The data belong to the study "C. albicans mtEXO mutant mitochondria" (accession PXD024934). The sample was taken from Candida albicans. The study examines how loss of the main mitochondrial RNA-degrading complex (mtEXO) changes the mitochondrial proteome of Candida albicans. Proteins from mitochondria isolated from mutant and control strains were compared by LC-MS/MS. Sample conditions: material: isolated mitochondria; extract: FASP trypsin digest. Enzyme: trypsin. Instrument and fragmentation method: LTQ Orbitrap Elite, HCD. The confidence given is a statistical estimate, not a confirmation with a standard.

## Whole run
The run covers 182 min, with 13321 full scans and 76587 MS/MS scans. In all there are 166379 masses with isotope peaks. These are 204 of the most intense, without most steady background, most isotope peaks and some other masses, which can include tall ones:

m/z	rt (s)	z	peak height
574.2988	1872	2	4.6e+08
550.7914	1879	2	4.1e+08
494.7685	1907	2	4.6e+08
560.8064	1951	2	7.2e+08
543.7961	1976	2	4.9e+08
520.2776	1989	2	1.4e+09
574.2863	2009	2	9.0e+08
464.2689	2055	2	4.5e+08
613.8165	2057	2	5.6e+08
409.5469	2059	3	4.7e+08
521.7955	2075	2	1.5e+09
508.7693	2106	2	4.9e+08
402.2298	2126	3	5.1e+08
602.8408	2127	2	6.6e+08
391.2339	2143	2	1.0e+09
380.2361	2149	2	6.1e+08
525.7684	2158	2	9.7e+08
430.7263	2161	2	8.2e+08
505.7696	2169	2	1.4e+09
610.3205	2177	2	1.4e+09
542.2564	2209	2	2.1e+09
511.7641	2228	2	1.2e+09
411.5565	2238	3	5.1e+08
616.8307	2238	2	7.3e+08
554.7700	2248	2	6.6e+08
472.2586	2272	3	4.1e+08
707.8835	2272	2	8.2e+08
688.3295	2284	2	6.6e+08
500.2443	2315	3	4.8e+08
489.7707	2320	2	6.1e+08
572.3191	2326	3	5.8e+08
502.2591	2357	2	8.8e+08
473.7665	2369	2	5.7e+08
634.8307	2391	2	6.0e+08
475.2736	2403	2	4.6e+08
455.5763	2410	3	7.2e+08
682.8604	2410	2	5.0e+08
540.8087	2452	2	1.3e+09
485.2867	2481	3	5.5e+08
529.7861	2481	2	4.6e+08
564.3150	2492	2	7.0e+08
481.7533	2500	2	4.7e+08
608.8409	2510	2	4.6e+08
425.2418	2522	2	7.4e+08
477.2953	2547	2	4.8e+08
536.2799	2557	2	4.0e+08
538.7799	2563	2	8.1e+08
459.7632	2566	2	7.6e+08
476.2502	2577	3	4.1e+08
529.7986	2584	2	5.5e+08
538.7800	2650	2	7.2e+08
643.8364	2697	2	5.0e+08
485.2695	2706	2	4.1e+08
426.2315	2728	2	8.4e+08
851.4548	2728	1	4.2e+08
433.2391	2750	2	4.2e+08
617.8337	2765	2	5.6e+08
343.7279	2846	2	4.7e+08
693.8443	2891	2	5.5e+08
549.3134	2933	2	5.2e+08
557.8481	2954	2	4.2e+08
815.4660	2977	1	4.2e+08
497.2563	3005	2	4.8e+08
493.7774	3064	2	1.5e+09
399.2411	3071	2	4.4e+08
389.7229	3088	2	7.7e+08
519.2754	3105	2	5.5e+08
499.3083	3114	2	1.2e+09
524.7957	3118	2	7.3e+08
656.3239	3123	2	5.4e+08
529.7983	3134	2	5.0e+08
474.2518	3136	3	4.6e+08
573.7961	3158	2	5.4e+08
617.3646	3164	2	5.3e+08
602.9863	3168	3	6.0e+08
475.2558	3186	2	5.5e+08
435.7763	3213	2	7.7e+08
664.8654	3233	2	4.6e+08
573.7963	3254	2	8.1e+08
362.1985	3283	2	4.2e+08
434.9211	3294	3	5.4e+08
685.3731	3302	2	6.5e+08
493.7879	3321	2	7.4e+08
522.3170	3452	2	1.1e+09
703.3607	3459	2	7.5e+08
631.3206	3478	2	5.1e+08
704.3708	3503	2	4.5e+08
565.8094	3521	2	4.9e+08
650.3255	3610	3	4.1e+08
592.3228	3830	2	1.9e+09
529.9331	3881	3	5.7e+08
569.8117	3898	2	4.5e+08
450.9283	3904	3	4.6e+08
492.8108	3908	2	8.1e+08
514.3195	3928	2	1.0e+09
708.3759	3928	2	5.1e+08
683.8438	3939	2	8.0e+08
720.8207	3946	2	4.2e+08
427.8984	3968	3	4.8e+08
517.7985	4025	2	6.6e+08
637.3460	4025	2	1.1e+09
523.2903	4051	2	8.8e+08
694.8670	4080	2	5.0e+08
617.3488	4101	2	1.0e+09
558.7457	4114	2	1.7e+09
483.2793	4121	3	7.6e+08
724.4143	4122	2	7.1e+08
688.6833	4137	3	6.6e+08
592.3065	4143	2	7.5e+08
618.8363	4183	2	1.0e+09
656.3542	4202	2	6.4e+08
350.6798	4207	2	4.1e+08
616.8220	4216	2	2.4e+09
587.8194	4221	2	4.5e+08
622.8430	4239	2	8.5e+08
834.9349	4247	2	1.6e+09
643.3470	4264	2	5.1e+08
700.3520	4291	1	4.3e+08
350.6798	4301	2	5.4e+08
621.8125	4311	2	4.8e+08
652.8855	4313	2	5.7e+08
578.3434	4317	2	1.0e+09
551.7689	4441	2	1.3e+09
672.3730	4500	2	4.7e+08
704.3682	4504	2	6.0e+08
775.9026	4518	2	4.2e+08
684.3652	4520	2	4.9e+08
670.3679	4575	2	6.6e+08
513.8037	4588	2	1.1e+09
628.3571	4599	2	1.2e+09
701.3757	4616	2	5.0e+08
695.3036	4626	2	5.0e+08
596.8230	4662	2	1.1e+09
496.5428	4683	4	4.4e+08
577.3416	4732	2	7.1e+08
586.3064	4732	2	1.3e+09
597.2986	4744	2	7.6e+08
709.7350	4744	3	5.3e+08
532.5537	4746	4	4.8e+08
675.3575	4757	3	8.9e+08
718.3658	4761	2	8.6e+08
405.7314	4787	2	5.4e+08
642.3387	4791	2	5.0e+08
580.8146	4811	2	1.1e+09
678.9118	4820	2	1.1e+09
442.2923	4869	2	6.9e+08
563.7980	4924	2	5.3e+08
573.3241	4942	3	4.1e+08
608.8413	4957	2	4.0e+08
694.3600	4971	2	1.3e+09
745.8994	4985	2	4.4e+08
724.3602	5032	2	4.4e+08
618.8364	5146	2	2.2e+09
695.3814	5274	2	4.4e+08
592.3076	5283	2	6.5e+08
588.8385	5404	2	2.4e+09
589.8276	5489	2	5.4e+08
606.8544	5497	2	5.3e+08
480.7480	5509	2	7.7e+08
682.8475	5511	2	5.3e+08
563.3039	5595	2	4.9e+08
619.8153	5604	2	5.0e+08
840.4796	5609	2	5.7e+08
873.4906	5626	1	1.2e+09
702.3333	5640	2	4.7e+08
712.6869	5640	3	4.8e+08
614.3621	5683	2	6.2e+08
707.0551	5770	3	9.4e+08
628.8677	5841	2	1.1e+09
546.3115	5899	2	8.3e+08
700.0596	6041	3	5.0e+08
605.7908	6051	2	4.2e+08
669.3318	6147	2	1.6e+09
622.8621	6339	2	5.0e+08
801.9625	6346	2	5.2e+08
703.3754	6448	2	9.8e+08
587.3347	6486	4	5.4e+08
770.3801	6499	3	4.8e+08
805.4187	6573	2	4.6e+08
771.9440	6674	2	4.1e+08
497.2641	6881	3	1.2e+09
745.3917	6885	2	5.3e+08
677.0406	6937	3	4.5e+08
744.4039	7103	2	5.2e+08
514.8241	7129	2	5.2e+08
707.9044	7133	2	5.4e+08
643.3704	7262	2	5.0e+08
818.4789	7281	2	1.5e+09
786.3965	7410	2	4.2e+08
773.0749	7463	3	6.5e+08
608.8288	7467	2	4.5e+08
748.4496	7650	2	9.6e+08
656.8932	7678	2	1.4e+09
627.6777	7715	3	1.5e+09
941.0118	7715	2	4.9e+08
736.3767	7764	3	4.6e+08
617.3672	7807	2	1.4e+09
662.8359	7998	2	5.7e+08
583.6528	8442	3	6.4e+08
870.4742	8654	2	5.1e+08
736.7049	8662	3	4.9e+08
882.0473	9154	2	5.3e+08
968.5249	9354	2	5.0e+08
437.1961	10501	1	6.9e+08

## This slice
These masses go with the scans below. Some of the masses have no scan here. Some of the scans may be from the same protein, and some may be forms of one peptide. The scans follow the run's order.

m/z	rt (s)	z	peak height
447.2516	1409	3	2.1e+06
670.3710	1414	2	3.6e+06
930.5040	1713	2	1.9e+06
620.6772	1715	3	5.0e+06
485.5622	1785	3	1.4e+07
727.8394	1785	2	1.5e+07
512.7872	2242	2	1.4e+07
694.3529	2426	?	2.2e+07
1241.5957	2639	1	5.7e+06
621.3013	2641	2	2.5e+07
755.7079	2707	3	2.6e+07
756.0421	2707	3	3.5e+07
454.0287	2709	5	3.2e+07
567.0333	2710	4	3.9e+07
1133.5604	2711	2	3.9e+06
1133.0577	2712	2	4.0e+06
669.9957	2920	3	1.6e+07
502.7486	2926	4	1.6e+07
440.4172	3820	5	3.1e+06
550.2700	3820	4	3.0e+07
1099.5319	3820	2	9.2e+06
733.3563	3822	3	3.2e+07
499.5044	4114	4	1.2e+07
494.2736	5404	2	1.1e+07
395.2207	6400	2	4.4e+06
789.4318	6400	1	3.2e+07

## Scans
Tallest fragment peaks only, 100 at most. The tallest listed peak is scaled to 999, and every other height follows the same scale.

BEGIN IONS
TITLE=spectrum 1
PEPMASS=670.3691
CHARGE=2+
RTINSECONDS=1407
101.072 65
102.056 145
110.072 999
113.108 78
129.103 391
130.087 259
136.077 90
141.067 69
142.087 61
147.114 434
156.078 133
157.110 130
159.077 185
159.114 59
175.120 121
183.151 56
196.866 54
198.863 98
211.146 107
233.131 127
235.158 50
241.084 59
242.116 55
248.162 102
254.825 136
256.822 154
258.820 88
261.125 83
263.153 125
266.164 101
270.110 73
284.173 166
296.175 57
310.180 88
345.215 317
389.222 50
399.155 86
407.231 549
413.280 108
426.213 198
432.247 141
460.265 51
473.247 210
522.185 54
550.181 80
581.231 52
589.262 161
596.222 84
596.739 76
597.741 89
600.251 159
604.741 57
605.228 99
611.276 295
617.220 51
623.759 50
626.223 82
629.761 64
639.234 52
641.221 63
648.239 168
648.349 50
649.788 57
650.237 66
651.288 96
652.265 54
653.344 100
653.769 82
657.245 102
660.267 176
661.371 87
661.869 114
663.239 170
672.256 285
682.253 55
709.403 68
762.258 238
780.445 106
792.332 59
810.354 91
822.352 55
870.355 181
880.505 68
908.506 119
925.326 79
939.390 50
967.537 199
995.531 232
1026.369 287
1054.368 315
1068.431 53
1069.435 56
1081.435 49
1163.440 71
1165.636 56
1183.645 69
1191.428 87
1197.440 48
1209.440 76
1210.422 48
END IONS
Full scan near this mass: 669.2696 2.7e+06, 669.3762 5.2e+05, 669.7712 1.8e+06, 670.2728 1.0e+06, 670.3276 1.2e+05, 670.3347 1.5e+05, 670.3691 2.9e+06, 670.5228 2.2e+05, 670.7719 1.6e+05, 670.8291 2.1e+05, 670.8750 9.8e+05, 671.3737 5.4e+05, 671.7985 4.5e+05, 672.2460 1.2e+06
Peptide: RPVTPSAAQSPTK (prob. 0.90)
Identified fragments: {"147.114": "y1", "248.162": "y2", "345.215": "y3", "432.247": "y4", "1183.645": "y12", "709.403": "b7", "780.445": "b8", "908.506": "b9", "995.531": "b10", "129.103": "y1-H2O", "130.087": "y1-NH3", "1165.636": "y12-H2O", "880.505": "a9", "967.537": "a10", "661.371": "p-H2O 2+", "661.869": "p-NH3 2+", "101.072": "Imm-Q"}

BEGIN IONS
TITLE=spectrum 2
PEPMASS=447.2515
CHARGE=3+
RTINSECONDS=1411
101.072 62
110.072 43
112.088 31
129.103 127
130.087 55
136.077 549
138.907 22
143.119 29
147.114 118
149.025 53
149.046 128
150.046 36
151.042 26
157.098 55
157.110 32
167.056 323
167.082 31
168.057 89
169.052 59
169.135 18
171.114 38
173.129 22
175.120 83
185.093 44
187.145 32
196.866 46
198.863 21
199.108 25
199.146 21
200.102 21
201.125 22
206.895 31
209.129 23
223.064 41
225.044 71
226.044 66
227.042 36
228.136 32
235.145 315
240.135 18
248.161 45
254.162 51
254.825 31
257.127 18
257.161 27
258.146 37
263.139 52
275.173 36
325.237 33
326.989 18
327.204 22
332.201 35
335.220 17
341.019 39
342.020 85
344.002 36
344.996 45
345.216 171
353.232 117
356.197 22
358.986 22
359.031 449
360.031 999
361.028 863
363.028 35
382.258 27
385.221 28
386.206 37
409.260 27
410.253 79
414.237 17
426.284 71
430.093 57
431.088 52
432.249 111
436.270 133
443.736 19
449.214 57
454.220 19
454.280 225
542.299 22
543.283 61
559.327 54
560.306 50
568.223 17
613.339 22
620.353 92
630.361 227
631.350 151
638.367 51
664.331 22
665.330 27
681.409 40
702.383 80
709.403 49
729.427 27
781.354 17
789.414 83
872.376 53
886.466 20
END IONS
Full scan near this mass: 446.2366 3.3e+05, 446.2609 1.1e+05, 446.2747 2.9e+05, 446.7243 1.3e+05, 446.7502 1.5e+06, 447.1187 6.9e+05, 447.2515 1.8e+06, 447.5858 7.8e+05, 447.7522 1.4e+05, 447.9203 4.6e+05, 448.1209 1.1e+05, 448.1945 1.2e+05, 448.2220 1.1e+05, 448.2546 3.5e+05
Same neutral mass as scan 1, in a different charge state and at about the same time. The peaks in common include that scan's b7, y1, y2, y3 and y4.
Peptide: RPVTPSAAQSPTK (prob. 0.99)
Identified fragments: {"147.114": "y1", "248.161": "y2", "345.216": "y3", "432.249": "y4", "560.306": "y5", "631.350": "y6", "702.383": "y7", "789.414": "y8", "886.466": "y9", "443.736": "y9 2+", "254.162": "b2", "353.232": "b3", "454.280": "b4", "638.367": "b6", "709.403": "b7", "129.103": "y1-H2O", "130.087": "y1-NH3", "327.204": "y3-H2O", "414.237": "y4-H2O", "542.299": "y5-H2O", "543.283": "y5-NH3", "613.339": "y6-H2O", "386.206": "y8-H2O 2+", "335.220": "b3-H2O", "436.270": "b4-H2O", "620.353": "b6-H2O", "325.237": "a3", "426.284": "a4", "681.409": "a7", "101.072": "Imm-Q", "112.088": "Imm-R-NH3"}

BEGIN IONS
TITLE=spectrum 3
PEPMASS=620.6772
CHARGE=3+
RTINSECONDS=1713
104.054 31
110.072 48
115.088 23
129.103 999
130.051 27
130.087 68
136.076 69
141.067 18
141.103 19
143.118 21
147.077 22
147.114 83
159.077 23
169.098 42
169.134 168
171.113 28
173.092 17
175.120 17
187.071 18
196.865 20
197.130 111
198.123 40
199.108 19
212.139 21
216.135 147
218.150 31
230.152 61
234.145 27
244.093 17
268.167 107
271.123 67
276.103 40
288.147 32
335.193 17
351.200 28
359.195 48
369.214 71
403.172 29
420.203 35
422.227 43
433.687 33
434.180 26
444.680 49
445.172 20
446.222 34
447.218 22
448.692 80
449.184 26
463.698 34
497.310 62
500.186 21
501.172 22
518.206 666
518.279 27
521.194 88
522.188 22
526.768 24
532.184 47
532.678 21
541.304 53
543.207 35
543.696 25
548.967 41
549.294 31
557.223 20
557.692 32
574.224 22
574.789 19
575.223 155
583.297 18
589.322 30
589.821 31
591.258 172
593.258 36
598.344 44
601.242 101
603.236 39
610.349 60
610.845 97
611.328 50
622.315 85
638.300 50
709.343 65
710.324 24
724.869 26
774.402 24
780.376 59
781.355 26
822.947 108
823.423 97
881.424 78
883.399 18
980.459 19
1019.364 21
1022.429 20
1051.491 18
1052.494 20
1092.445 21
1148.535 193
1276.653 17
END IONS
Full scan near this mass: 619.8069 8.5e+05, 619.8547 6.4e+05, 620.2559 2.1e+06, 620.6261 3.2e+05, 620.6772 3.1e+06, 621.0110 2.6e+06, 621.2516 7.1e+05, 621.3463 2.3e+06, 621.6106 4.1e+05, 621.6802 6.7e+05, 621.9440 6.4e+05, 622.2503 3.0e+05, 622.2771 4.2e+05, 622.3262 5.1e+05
Peptide: SKPVATKPAVTAATDSTSK (prob. 0.90)
Identified fragments: {"147.114": "y1", "234.145": "y2", "335.193": "y3", "422.227": "y4", "638.300": "y6", "709.343": "y7", "780.376": "y8", "881.424": "y9", "574.789": "y12 2+", "822.947": "y17 2+", "548.967": "y17 3+", "216.135": "b2", "129.103": "y1-H2O", "130.087": "y1-NH3", "198.123": "b2-H2O", "199.108": "b2-NH3"}

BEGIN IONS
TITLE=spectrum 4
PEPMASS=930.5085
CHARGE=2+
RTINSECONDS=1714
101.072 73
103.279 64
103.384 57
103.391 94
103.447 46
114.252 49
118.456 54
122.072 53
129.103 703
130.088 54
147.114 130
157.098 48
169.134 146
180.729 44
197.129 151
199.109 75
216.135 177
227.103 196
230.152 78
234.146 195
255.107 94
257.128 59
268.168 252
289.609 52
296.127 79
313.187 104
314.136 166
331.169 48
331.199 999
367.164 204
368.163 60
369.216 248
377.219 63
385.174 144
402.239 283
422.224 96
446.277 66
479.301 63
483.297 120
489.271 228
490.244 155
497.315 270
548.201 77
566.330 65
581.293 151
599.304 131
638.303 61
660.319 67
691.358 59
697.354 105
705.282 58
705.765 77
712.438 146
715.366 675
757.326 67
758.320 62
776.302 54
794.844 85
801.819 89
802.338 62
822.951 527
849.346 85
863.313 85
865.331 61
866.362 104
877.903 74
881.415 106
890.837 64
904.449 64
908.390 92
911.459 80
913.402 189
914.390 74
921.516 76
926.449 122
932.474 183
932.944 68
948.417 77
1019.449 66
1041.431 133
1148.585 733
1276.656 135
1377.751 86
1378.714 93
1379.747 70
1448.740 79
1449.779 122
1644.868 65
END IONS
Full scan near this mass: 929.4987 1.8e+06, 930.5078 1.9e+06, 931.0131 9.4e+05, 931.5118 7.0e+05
Same neutral mass as scan 3, in a different charge state and at about the same time. Shared peaks include that scan's b2, y1, y2, y4, y6, y9 and y17 2+.
Peptide: SKPVATKPAVTAATDSTSK (prob. 0.99)
Identified fragments: {"147.114": "y1", "234.146": "y2", "422.224": "y4", "638.303": "y6", "881.415": "y9", "1148.585": "y12", "1276.656": "y13", "1448.740": "y15", "1644.868": "y17", "822.951": "y17 2+", "216.135": "b2", "313.187": "b3", "483.297": "b5", "712.438": "b7", "129.103": "y1-H2O", "130.088": "y1-NH3", "199.109": "b2-NH3", "566.330": "b6-H2O", "921.516": "p-H2O 2+", "268.168": "internal PVA", "369.216": "internal PVAT"}

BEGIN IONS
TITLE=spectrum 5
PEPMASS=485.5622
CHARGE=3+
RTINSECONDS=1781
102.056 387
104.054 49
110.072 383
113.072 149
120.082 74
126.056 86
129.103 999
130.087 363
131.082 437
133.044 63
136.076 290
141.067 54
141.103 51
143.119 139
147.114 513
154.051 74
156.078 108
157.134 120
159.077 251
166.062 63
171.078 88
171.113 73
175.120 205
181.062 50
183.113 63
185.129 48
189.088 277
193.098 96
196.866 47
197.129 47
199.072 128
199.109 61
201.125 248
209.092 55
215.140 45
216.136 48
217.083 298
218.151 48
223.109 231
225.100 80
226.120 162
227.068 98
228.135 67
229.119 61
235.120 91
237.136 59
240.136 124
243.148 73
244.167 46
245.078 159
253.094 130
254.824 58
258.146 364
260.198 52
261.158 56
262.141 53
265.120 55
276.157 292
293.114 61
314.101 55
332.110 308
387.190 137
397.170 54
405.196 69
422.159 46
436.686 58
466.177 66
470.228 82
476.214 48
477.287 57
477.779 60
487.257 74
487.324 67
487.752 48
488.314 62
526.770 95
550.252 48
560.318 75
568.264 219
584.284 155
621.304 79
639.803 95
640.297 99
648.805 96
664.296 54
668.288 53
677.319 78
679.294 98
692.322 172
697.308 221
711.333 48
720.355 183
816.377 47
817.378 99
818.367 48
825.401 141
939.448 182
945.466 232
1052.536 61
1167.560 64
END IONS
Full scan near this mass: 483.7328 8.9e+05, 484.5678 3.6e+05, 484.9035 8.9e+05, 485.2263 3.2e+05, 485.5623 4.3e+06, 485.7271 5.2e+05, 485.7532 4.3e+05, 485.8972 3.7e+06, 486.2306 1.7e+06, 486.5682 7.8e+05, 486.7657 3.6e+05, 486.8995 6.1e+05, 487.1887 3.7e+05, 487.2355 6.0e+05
Peptide: ASEDLNKEYEEK (prob. 0.99)
Identified fragments: {"147.114": "y1", "276.157": "y2", "405.196": "y3", "568.264": "y4", "697.308": "y5", "825.401": "y6", "939.448": "y7", "470.228": "y7 2+", "1052.536": "y8", "526.770": "y8 2+", "1167.560": "y9", "584.284": "y9 2+", "648.805": "y10 2+", "692.322": "y11 2+", "159.077": "b2", "129.103": "y1-H2O", "130.087": "y1-NH3", "258.146": "y2-H2O", "387.190": "y3-H2O", "550.252": "y4-H2O", "679.294": "y5-H2O", "639.803": "y10-H2O 2+", "640.297": "y10-NH3 2+", "141.067": "b2-H2O", "131.082": "a2", "314.101": "internal SED-H2O", "332.110": "internal SED", "422.159": "internal EYE", "102.056": "Imm-E", "136.076": "Imm-Y"}

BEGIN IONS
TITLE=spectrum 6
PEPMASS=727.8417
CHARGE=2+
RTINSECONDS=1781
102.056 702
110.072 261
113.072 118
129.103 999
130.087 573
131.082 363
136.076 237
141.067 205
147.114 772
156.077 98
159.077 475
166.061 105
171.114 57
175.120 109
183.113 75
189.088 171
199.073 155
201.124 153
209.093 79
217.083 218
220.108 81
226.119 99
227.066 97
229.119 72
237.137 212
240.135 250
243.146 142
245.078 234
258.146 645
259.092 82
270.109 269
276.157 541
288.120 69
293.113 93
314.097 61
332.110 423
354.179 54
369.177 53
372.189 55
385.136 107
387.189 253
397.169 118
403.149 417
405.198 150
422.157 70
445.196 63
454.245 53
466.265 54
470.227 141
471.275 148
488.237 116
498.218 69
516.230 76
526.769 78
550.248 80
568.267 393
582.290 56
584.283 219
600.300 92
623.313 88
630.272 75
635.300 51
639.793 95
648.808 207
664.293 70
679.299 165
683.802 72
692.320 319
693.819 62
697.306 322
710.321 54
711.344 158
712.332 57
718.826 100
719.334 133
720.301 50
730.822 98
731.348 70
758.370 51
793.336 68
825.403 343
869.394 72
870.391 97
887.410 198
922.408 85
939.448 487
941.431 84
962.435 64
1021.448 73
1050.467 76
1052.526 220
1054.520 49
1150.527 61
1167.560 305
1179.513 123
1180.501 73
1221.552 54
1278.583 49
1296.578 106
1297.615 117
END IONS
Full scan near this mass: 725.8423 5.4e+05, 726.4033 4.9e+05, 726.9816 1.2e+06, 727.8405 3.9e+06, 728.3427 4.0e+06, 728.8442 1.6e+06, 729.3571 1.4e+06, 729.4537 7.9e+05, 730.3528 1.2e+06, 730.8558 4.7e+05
Same neutral mass as scan 5, in a different charge state and at about the same time. The peaks in common include scan 5's y7, y7 2+, y8, y8 2+, y9, y9 2+, y10 2+ and y11 2+.
Peptide: ASEDLNKEYEEK (prob. 0.99)
Identified fragments: {"147.114": "y1", "276.157": "y2", "405.198": "y3", "568.267": "y4", "697.306": "y5", "825.403": "y6", "939.448": "y7", "470.227": "y7 2+", "1052.526": "y8", "526.769": "y8 2+", "1167.560": "y9", "584.283": "y9 2+", "648.808": "y10 2+", "692.320": "y11 2+", "159.077": "b2", "288.120": "b3", "403.149": "b4", "516.230": "b5", "630.272": "b6", "758.370": "b7", "887.410": "b8", "1050.467": "b9", "1179.513": "b10", "129.103": "y1-H2O", "130.087": "y1-NH3", "258.146": "y2-H2O", "387.189": "y3-H2O", "550.248": "y4-H2O", "679.299": "y5-H2O", "922.408": "y7-NH3", "1150.527": "y9-NH3", "1278.583": "y10-H2O", "639.793": "y10-H2O 2+", "683.802": "y11-NH3 2+", "141.067": "b2-H2O", "270.109": "b3-H2O", "385.136": "b4-H2O", "498.218": "b5-H2O", "869.394": "b8-H2O", "870.391": "b8-NH3", "131.082": "a2", "488.237": "a5", "718.826": "p-H2O 2+", "719.334": "p-NH3 2+", "189.088": "internal SE-CO", "199.073": "internal SE-H2O", "201.124": "internal DL-CO", "217.083": "internal SE", "227.066": "internal ED-H2O", "229.119": "internal DL", "243.146": "internal NK", "245.078": "internal ED", "259.092": "internal EE", "293.113": "internal EY", "314.097": "internal SED-H2O", "332.110": "internal SED", "354.179": "internal NKE-H2O", "372.189": "internal NKE", "422.157": "internal EYE", "445.196": "internal SEDL", "102.056": "Imm-E", "136.076": "Imm-Y"}

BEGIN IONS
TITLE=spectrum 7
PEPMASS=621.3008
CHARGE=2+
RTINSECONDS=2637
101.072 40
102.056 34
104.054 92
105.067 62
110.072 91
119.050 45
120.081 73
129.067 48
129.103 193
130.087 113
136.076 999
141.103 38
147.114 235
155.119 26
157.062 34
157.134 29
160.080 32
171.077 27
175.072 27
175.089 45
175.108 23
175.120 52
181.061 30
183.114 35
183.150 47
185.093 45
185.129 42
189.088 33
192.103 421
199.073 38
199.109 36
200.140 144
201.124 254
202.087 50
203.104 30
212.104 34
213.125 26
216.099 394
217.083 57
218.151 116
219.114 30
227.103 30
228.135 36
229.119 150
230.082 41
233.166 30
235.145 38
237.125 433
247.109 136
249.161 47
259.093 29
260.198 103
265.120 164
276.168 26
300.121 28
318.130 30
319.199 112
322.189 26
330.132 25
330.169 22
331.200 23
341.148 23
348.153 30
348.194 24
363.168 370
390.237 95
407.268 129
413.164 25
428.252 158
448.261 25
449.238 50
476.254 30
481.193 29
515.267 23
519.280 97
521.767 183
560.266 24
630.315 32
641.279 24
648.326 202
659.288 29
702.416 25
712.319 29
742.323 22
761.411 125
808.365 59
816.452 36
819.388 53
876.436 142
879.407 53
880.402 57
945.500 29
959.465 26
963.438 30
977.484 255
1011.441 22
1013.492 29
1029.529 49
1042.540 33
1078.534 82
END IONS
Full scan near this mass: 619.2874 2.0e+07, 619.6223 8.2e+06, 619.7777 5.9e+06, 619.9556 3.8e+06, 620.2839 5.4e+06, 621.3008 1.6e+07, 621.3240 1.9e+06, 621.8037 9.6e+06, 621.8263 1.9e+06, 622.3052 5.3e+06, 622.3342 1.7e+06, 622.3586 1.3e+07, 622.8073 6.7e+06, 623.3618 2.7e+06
Peptide: YTTDIEEATAK (prob. 0.99)
Identified fragments: {"147.114": "y1", "218.151": "y2", "319.199": "y3", "390.237": "y4", "519.280": "y5", "648.326": "y6", "761.411": "y7", "876.436": "y8", "977.484": "y9", "1078.534": "y10", "265.120": "b2", "481.193": "b4", "129.103": "y1-H2O", "130.087": "y1-NH3", "200.140": "y2-H2O", "201.124": "y2-NH3", "630.315": "y6-H2O", "959.465": "y9-H2O", "247.109": "b2-H2O", "348.153": "b3-H2O", "237.125": "a2", "175.108": "internal TT-CO", "185.093": "internal TT-H2O", "189.088": "internal TD-CO", "199.073": "internal TD-H2O", "203.104": "internal TT", "217.083": "internal TD", "229.119": "internal DI", "259.093": "internal EE", "300.121": "internal TTD-H2O", "318.130": "internal TTD", "330.132": "internal EEA", "330.169": "internal TDI", "102.056": "Imm-E", "136.076": "Imm-Y"}

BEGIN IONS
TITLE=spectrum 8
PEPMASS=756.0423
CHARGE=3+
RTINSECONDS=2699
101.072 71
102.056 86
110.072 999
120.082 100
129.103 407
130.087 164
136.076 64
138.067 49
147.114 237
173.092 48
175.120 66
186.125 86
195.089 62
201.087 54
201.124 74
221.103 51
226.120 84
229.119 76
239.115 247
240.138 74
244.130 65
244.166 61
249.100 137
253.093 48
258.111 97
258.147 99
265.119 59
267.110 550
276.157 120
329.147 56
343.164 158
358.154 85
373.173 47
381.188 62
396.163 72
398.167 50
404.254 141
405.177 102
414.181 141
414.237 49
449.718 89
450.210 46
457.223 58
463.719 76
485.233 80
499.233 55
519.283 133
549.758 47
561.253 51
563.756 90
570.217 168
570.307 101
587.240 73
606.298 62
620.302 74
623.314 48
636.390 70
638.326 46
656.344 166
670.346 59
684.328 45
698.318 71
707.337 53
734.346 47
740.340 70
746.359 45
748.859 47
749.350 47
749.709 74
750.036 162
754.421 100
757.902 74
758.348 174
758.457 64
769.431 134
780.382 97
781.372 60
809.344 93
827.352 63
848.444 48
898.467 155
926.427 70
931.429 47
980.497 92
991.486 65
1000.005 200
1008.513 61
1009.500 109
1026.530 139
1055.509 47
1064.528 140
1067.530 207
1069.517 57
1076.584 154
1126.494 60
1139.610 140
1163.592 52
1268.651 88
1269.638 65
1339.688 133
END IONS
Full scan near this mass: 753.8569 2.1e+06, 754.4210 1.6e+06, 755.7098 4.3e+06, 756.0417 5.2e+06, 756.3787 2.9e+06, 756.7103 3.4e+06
Peptide: HESTDKEVAELQELHDKEK isolated at M+1 (prob. 0.99)
Identified fragments: {"147.114": "y1", "276.157": "y2", "404.254": "y3", "519.283": "y4", "656.344": "y5", "769.431": "y6", "898.467": "y7", "1026.530": "y8", "1139.610": "y9", "570.307": "y9 2+", "1268.651": "y10", "1339.688": "y11", "670.346": "y11 2+", "848.444": "y14 2+", "1000.005": "y17 2+", "1064.528": "y18 2+", "267.110": "b2", "570.217": "b5", "698.318": "b6", "827.352": "b7", "414.181": "b7 2+", "926.427": "b8", "463.719": "b8 2+", "499.233": "b9 2+", "1126.494": "b10", "563.756": "b10 2+", "620.302": "b11 2+", "684.328": "b12 2+", "748.859": "b13 2+", "931.429": "b16 2+", "129.103": "y1-H2O", "130.087": "y1-NH3", "258.147": "y2-H2O", "638.326": "y5-H2O", "1008.513": "y8-H2O", "1009.500": "y8-NH3", "991.486": "y17-NH3 2+", "1055.509": "y18-H2O 2+", "249.100": "b2-H2O", "809.344": "b7-H2O", "405.177": "b7-H2O 2+", "740.340": "b13-NH3 2+", "239.115": "a2", "749.709": "p-H2O 3+", "750.036": "p-NH3 3+", "173.092": "internal AE-CO", "201.087": "internal AE", "201.124": "internal EV-CO", "229.119": "internal EV", "244.130": "internal DK", "253.093": "internal HD", "258.111": "internal QE", "373.173": "internal DKE", "381.188": "internal HDK", "101.072": "Imm-Q", "102.056": "Imm-E", "110.072": "Imm-H"}

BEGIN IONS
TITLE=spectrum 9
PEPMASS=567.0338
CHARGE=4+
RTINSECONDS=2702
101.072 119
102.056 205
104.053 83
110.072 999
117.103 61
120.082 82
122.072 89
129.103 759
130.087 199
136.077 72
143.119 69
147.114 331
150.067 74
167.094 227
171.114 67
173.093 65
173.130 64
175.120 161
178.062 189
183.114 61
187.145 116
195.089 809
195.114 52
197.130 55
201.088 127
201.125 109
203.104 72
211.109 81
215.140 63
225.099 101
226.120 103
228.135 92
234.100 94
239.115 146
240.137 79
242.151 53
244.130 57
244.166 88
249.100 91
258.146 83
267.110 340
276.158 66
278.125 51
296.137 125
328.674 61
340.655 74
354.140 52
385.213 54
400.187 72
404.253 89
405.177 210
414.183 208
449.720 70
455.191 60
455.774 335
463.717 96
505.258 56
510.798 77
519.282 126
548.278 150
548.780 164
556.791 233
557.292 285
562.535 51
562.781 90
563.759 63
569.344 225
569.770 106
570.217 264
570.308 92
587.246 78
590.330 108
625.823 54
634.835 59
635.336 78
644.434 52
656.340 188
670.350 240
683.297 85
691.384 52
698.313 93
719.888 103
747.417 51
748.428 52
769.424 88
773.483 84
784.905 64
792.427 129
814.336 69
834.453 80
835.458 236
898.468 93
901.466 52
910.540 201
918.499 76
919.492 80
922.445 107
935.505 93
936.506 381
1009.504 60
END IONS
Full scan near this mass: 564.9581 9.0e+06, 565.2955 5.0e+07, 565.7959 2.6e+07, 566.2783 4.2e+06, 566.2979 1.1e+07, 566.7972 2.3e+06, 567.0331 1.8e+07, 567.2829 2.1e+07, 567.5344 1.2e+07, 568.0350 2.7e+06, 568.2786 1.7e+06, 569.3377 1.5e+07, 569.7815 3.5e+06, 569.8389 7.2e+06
Peptide: HESTDKEVAELQELHDKEK (prob. 0.99)
Identified fragments: {"147.114": "y1", "276.158": "y2", "404.253": "y3", "519.282": "y4", "656.340": "y5", "328.674": "y5 2+", "769.424": "y6", "385.213": "y6 2+", "898.468": "y7", "570.308": "y9 2+", "634.835": "y10 2+", "670.350": "y11 2+", "719.888": "y12 2+", "267.110": "b2", "354.140": "b3", "455.191": "b4", "570.217": "b5", "698.313": "b6", "414.183": "b7 2+", "463.717": "b8 2+", "563.759": "b10 2+", "129.103": "y1-H2O", "130.087": "y1-NH3", "258.146": "y2-H2O", "1009.504": "y8-NH3", "505.258": "y8-NH3 2+", "625.823": "y10-H2O 2+", "249.100": "b2-H2O", "340.655": "b6-H2O 2+", "405.177": "b7-H2O 2+", "239.115": "a2", "562.535": "p-H2O 4+", "562.781": "p-NH3 4+", "101.072": "Imm-Q", "102.056": "Imm-E", "110.072": "Imm-H", "635.336": "y10 2+ isotope"}

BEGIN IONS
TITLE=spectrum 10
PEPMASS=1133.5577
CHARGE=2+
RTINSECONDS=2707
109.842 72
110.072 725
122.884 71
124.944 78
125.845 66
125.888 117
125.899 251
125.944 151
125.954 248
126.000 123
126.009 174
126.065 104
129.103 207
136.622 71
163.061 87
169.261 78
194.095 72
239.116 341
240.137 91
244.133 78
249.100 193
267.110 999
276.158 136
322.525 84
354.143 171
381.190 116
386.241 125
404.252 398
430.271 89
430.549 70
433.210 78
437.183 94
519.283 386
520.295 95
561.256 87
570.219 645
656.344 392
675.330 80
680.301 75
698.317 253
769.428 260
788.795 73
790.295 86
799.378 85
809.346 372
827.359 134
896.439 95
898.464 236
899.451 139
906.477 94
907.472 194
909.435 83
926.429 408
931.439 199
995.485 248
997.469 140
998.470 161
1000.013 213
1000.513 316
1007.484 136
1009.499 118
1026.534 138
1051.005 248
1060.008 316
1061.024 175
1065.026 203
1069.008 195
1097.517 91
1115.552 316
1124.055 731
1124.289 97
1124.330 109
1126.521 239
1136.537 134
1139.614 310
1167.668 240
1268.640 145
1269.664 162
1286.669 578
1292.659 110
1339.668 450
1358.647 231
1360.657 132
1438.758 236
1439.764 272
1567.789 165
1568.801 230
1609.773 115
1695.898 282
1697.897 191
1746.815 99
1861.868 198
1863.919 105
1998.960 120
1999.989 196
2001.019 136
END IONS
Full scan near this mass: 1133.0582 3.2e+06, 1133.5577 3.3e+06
Peptide: HESTDKEVAELQELHDKEK isolated at M+1 (prob. 0.99)
Identified fragments: {"276.158": "y2", "404.252": "y3", "519.283": "y4", "656.344": "y5", "769.428": "y6", "898.464": "y7", "1026.534": "y8", "1139.614": "y9", "1268.640": "y10", "1339.668": "y11", "1438.758": "y12", "1567.789": "y13", "1695.898": "y14", "1000.013": "y17 2+", "267.110": "b2", "354.143": "b3", "570.219": "b5", "698.317": "b6", "827.359": "b7", "926.429": "b8", "997.469": "b9", "1126.521": "b10", "1609.773": "b14", "1746.815": "b15", "1861.868": "b16", "931.439": "b16 2+", "995.485": "b17 2+", "1060.008": "b18 2+", "129.103": "y1-H2O", "386.241": "y3-H2O", "1009.499": "y8-NH3", "249.100": "b2-H2O", "437.183": "b4-H2O", "680.301": "b6-H2O", "809.346": "b7-H2O", "675.330": "b12-H2O 2+", "1051.005": "b18-H2O 2+", "239.116": "a2", "1124.055": "p-H2O 2+", "244.133": "internal DK", "381.190": "internal HDK", "110.072": "Imm-H", "998.470": "b9 isotope", "1000.513": "y17 2+ isotope", "1439.764": "y12 isotope", "1568.801": "y13 isotope"}

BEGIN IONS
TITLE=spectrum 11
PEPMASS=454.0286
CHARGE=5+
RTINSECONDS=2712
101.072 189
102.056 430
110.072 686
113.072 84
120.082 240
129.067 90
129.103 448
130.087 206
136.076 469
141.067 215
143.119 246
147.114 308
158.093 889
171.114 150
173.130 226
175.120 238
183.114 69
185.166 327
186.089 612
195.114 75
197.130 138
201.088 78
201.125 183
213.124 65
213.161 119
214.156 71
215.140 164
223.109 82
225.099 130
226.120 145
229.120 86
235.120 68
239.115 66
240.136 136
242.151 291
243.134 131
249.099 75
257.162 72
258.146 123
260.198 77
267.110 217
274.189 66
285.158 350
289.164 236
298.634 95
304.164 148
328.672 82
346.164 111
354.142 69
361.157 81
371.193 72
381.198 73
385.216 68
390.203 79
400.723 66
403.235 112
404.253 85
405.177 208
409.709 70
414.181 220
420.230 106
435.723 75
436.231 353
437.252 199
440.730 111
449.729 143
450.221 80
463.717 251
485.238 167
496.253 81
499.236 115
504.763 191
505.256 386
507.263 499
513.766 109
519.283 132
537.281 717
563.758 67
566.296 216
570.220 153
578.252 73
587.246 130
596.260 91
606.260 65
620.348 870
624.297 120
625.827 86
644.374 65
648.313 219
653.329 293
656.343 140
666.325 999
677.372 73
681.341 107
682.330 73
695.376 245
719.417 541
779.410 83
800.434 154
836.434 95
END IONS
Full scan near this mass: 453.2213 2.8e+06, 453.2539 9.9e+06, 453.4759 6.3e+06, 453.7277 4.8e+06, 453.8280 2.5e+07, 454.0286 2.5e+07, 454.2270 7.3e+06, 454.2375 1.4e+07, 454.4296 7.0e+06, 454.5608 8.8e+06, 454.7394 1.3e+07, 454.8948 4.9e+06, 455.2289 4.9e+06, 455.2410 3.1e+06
Peptide: HESTDKEVAELQELHDKEK isolated at M+1 (prob. 0.99)
Identified fragments: {"147.114": "y1", "404.253": "y3", "519.283": "y4", "656.343": "y5", "328.672": "y5 2+", "385.216": "y6 2+", "513.766": "y8 2+", "267.110": "b2", "354.142": "b3", "570.220": "b5", "414.181": "b7 2+", "463.717": "b8 2+", "499.236": "b9 2+", "563.758": "b10 2+", "129.103": "y1-H2O", "130.087": "y1-NH3", "258.146": "y2-H2O", "440.730": "y7-H2O 2+", "504.763": "y8-H2O 2+", "505.256": "y8-NH3 2+", "625.827": "y10-H2O 2+", "249.099": "b2-H2O", "405.177": "b7-H2O 2+", "239.115": "a2", "450.221": "p-H2O 5+", "371.193": "internal ELQ", "101.072": "Imm-Q", "102.056": "Imm-E", "110.072": "Imm-H"}

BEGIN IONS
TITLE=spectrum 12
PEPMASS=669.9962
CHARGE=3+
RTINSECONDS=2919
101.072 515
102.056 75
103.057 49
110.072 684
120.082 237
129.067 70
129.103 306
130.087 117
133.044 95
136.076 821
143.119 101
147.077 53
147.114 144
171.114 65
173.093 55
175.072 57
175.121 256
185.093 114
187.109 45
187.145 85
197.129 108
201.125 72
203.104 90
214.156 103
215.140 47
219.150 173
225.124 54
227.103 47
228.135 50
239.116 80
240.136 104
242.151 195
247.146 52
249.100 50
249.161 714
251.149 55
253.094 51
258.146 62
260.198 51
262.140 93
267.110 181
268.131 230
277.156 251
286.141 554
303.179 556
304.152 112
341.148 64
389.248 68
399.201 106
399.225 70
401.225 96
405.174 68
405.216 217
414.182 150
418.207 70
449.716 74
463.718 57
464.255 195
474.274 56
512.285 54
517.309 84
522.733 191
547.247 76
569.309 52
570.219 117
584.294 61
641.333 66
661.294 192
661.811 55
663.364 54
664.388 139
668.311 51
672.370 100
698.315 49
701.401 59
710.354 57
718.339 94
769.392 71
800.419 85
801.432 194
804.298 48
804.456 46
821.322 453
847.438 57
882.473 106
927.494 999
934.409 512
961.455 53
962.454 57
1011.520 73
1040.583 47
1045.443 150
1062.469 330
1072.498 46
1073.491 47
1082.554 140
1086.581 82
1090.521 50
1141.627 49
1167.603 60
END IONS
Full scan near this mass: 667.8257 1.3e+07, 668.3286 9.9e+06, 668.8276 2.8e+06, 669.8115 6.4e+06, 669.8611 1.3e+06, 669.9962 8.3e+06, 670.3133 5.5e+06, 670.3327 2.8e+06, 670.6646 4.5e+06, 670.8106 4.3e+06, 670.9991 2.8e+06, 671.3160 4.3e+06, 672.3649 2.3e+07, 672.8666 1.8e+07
Relative to scan 9, the neutral mass is about 257.14 Da lighter. Recurring here: scan 9's b2, b5, b6, b7 2+, b8 2+ and y1. Moved by the same mass: that scan's y4 to 262.140 (y2 here), y5 to 399.201 (y3 here), y6 to 512.285 (y4 here), y7 to 641.333 (y5 here).
Peptide: HESTDKEVAELQELHDK (prob. 0.99)
Identified fragments: {"147.114": "y1", "262.140": "y2", "399.201": "y3", "512.285": "y4", "641.333": "y5", "769.392": "y6", "882.473": "y7", "1011.520": "y8", "1082.554": "y9", "267.110": "b2", "570.219": "b5", "698.315": "b6", "414.182": "b7 2+", "463.718": "b8 2+", "129.103": "y1-H2O", "130.087": "y1-NH3", "249.100": "b2-H2O", "341.148": "b6-NH3 2+", "405.174": "b7-H2O 2+", "239.116": "a2", "101.072": "Imm-Q", "102.056": "Imm-E", "110.072": "Imm-H"}
Another precursor seems to contribute: YLQLC[Carbamidomethyl]NEDQR (2+), giving y1 175.121, b2 277.156, y2 303.179, b3 405.216, y3 418.207, y4 547.247, y5 661.294, y6 821.322, y7 934.409, y8 1062.469

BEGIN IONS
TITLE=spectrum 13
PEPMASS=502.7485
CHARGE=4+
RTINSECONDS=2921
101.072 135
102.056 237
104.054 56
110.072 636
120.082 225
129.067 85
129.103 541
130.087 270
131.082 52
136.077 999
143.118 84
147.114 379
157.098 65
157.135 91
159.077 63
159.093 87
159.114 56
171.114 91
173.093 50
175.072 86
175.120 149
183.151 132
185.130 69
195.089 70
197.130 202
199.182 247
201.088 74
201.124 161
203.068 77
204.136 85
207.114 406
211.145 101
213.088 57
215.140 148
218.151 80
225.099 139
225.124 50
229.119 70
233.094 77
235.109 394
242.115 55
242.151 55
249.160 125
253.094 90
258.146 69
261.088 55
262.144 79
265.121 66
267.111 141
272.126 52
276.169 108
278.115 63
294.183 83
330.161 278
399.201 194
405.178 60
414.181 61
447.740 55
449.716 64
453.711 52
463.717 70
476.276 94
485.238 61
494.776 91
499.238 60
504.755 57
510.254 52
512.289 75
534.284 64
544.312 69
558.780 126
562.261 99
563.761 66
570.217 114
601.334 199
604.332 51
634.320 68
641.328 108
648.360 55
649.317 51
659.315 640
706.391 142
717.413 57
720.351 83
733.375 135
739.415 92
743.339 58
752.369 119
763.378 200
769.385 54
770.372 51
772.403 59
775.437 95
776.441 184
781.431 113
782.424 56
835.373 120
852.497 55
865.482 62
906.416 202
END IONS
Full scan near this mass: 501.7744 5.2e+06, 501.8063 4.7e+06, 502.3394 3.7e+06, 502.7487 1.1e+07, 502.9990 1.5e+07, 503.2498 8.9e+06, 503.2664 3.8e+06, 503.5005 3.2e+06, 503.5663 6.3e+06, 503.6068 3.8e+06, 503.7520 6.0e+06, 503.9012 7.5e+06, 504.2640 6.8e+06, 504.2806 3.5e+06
Same neutral mass as scan 12, in a different charge state and at about the same time. Recurring here: that scan's b7 2+, b8 2+, y1, y2, y3, y4, y5 and y6.
Peptide: HESTDKEVAELQELHDK (prob. 0.99)
Identified fragments: {"147.114": "y1", "262.144": "y2", "399.201": "y3", "512.289": "y4", "641.328": "y5", "769.385": "y6", "267.111": "b2", "570.217": "b5", "414.181": "b7 2+", "463.717": "b8 2+", "499.238": "b9 2+", "563.761": "b10 2+", "129.103": "y1-H2O", "130.087": "y1-NH3", "752.369": "y6-NH3", "405.178": "b7-H2O 2+", "101.072": "Imm-Q", "102.056": "Imm-E", "110.072": "Imm-H"}
Another precursor seems to contribute: YNDPLADADAC[Carbamidomethyl]KR (3+), giving y1 175.120, b2 278.115, y4 534.284, y5 649.317, y6 720.351, y7 835.373, y8 906.416

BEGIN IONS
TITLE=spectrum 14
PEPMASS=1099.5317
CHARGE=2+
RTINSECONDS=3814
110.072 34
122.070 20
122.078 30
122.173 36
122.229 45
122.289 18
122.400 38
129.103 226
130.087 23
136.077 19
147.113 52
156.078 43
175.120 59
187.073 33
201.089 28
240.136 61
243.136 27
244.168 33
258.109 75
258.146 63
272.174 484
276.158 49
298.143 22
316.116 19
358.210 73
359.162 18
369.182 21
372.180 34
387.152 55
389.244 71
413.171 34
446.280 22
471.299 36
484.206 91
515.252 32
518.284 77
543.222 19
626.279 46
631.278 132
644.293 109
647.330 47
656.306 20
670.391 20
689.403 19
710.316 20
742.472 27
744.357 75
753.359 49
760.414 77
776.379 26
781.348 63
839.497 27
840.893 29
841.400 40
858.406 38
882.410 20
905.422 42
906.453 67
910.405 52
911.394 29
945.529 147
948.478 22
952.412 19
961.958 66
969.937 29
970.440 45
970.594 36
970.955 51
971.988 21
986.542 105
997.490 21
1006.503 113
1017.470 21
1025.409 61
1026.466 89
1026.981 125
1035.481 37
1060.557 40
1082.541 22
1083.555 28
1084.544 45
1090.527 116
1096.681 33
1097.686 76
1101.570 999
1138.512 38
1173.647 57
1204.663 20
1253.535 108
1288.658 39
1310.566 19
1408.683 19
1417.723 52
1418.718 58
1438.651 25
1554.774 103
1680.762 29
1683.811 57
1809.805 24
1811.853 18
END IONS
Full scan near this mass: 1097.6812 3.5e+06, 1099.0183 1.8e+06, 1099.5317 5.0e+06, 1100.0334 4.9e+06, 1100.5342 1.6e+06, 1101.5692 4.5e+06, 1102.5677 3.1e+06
Peptide: ADAEKEHEDLDGKLEELEK (prob. 0.99)
Identified fragments: {"147.113": "y1", "276.158": "y2", "389.244": "y3", "518.284": "y4", "647.330": "y5", "760.414": "y6", "945.529": "y8", "1060.557": "y9", "1173.647": "y10", "1288.658": "y11", "1417.723": "y12", "1554.774": "y13", "1683.811": "y14", "906.453": "y15 2+", "1006.503": "y17 2+", "187.073": "b2", "258.109": "b3", "387.152": "b4", "515.252": "b5", "644.293": "b6", "781.348": "b7", "910.405": "b8", "1025.409": "b9", "1138.512": "b10", "1253.535": "b11", "1310.566": "b12", "1438.651": "b13", "776.379": "b14 2+", "1680.762": "b15", "840.893": "b15 2+", "1809.805": "b16", "905.422": "b16 2+", "961.958": "b17 2+", "1026.466": "b18 2+", "129.103": "y1-H2O", "130.087": "y1-NH3", "258.146": "y2-H2O", "997.490": "y17-H2O 2+", "626.279": "b6-H2O", "1017.470": "b18-H2O 2+", "753.359": "a7", "1090.527": "p-H2O 2+", "316.116": "internal DAE", "372.180": "internal LEE", "110.072": "Imm-H", "841.400": "b15 2+ isotope", "1418.718": "y12 isotope"}

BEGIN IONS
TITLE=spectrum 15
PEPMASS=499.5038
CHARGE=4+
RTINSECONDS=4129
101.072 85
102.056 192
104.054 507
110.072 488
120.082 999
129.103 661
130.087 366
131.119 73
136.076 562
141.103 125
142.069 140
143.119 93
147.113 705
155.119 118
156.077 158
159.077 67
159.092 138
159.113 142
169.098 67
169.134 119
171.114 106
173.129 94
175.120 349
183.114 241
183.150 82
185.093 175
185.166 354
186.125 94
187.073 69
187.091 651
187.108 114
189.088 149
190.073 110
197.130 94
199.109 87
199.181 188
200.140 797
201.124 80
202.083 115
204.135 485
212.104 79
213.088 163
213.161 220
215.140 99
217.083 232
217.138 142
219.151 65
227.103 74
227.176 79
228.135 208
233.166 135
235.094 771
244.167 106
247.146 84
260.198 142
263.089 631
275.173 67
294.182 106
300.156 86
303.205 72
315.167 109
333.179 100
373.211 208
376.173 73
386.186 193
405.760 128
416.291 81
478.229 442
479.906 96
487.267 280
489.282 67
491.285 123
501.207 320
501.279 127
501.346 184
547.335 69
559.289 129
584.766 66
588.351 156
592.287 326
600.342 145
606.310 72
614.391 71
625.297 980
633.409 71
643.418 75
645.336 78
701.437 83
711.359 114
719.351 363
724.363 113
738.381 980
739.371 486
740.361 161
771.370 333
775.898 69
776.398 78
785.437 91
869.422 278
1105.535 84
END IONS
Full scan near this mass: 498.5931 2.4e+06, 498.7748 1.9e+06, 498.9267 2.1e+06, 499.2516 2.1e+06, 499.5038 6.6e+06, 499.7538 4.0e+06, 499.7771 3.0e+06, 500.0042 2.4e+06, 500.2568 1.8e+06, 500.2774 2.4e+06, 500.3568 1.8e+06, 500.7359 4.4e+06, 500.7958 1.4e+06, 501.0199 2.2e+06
Peptide: INSELPEHLREEVDEGK isolated at M+1 (prob. 0.99)
Identified fragments: {"147.113": "y1", "204.135": "y2", "333.179": "y3", "606.310": "y10 2+", "719.351": "y12 2+", "479.906": "y12 3+", "775.898": "y13 2+", "228.135": "b2", "315.167": "b3", "724.363": "b12 2+", "129.103": "y1-H2O", "130.087": "y1-NH3", "186.125": "y2-H2O", "187.108": "y2-NH3", "200.140": "a2", "102.056": "Imm-E", "110.072": "Imm-H", "776.398": "y13 2+ isotope"}

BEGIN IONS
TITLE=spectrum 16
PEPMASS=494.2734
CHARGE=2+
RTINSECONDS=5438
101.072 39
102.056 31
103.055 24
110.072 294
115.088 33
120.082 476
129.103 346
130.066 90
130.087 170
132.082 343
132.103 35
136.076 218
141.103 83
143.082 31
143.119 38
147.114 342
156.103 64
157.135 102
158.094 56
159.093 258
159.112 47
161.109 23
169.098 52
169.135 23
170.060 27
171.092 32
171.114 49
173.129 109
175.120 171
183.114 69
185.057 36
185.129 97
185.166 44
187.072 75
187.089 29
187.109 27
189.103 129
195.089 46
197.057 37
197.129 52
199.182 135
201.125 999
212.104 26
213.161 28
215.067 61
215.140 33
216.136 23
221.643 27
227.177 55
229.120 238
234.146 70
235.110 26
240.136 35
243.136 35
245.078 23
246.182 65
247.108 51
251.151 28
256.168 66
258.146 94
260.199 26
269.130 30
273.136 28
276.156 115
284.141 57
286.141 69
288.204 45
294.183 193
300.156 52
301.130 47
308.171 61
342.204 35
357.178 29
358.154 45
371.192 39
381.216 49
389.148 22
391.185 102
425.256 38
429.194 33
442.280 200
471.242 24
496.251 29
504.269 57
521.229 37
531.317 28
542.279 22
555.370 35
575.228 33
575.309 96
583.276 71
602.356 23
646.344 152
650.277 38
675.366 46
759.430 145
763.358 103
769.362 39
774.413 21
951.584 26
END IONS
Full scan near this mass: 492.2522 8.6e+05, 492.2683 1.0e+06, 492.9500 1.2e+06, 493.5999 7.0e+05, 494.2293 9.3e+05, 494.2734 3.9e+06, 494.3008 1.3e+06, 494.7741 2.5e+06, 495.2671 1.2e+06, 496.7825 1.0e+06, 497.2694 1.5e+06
Peptide: DILAAIDEK (prob. 0.99)
Identified fragments: {"147.114": "y1", "276.156": "y2", "391.185": "y3", "504.269": "y4", "575.309": "y5", "646.344": "y6", "759.430": "y7", "229.120": "b2", "342.204": "b3", "129.103": "y1-H2O", "130.087": "y1-NH3", "258.146": "y2-H2O", "201.125": "a2", "256.168": "internal LAA", "300.156": "internal AID", "371.192": "internal AAID", "102.056": "Imm-E"}

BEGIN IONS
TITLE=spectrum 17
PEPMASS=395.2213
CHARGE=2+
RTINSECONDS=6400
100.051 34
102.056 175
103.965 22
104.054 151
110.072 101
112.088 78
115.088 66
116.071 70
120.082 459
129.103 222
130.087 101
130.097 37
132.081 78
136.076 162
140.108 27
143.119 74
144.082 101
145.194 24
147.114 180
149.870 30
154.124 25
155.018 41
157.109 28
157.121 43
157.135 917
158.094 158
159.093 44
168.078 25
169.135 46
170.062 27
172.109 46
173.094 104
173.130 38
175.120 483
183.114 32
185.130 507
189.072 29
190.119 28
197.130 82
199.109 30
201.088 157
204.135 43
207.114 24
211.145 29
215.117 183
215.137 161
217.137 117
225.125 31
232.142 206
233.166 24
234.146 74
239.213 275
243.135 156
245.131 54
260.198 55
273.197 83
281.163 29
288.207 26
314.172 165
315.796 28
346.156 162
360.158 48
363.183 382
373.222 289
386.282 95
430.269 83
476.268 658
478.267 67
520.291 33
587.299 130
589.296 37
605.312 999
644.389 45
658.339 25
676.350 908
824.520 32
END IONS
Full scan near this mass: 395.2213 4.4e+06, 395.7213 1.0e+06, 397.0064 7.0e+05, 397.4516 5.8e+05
Peptide: LAELESK (prob. 0.90)
Identified fragments: {"147.114": "y1", "234.146": "y2", "363.183": "y3", "476.268": "y4", "605.312": "y5", "676.350": "y6", "185.130": "b2", "314.172": "b3", "129.103": "y1-H2O", "130.087": "y1-NH3", "346.156": "y3-NH3", "587.299": "y5-H2O", "658.339": "y6-H2O", "157.135": "a2", "173.094": "internal AE-CO", "201.088": "internal AE", "215.137": "internal EL-CO", "225.125": "internal EL-H2O", "243.135": "internal EL", "102.056": "Imm-E"}

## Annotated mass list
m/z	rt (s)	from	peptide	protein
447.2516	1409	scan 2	RPVTPSAAQSPTK	EIS1
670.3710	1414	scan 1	RPVTPSAAQSPTK	EIS1
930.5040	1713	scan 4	SKPVATKPAVTAATDSTSK	EIS1
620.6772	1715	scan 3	SKPVATKPAVTAATDSTSK	EIS1
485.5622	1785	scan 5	ASEDLNKEYEEK	EIS1
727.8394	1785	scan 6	ASEDLNKEYEEK	EIS1
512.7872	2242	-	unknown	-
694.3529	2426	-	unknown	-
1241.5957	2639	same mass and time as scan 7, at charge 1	YTTDIEEATAK	EIS1
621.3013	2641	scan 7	YTTDIEEATAK	EIS1
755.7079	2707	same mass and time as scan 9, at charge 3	HESTDKEVAELQELHDKEK	EIS1
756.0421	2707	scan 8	HESTDKEVAELQELHDKEK isolated at M+1	EIS1
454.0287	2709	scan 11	HESTDKEVAELQELHDKEK isolated at M+1	EIS1
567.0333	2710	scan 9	HESTDKEVAELQELHDKEK	EIS1
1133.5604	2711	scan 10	HESTDKEVAELQELHDKEK isolated at M+1	EIS1
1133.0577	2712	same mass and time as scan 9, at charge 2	HESTDKEVAELQELHDKEK	EIS1
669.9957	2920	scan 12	HESTDKEVAELQELHDK	EIS1
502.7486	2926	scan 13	HESTDKEVAELQELHDK	EIS1
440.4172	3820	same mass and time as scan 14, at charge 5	ADAEKEHEDLDGKLEELEK	EIS1
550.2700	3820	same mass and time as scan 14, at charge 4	ADAEKEHEDLDGKLEELEK	EIS1
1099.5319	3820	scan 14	ADAEKEHEDLDGKLEELEK	EIS1
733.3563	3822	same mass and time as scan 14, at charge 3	ADAEKEHEDLDGKLEELEK	EIS1
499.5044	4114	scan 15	INSELPEHLREEVDEGK isolated at M+1	EIS1
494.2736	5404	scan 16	DILAAIDEK	EIS1
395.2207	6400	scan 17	LAELESK	EIS1
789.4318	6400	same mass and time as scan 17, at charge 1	LAELESK	EIS1

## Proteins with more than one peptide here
- Scans 1, 2, 3, 4, 5, 6, 7, 8, 9, 10, 11, 12, 13, 14, 15, 16 and 17: 10 peptides of Eisosome protein 1 (EIS1, A0A1D8PJ10). These scans cover residues 493-511, 522-570, 585-593, 600-616 and 670-701 of its 816 residues.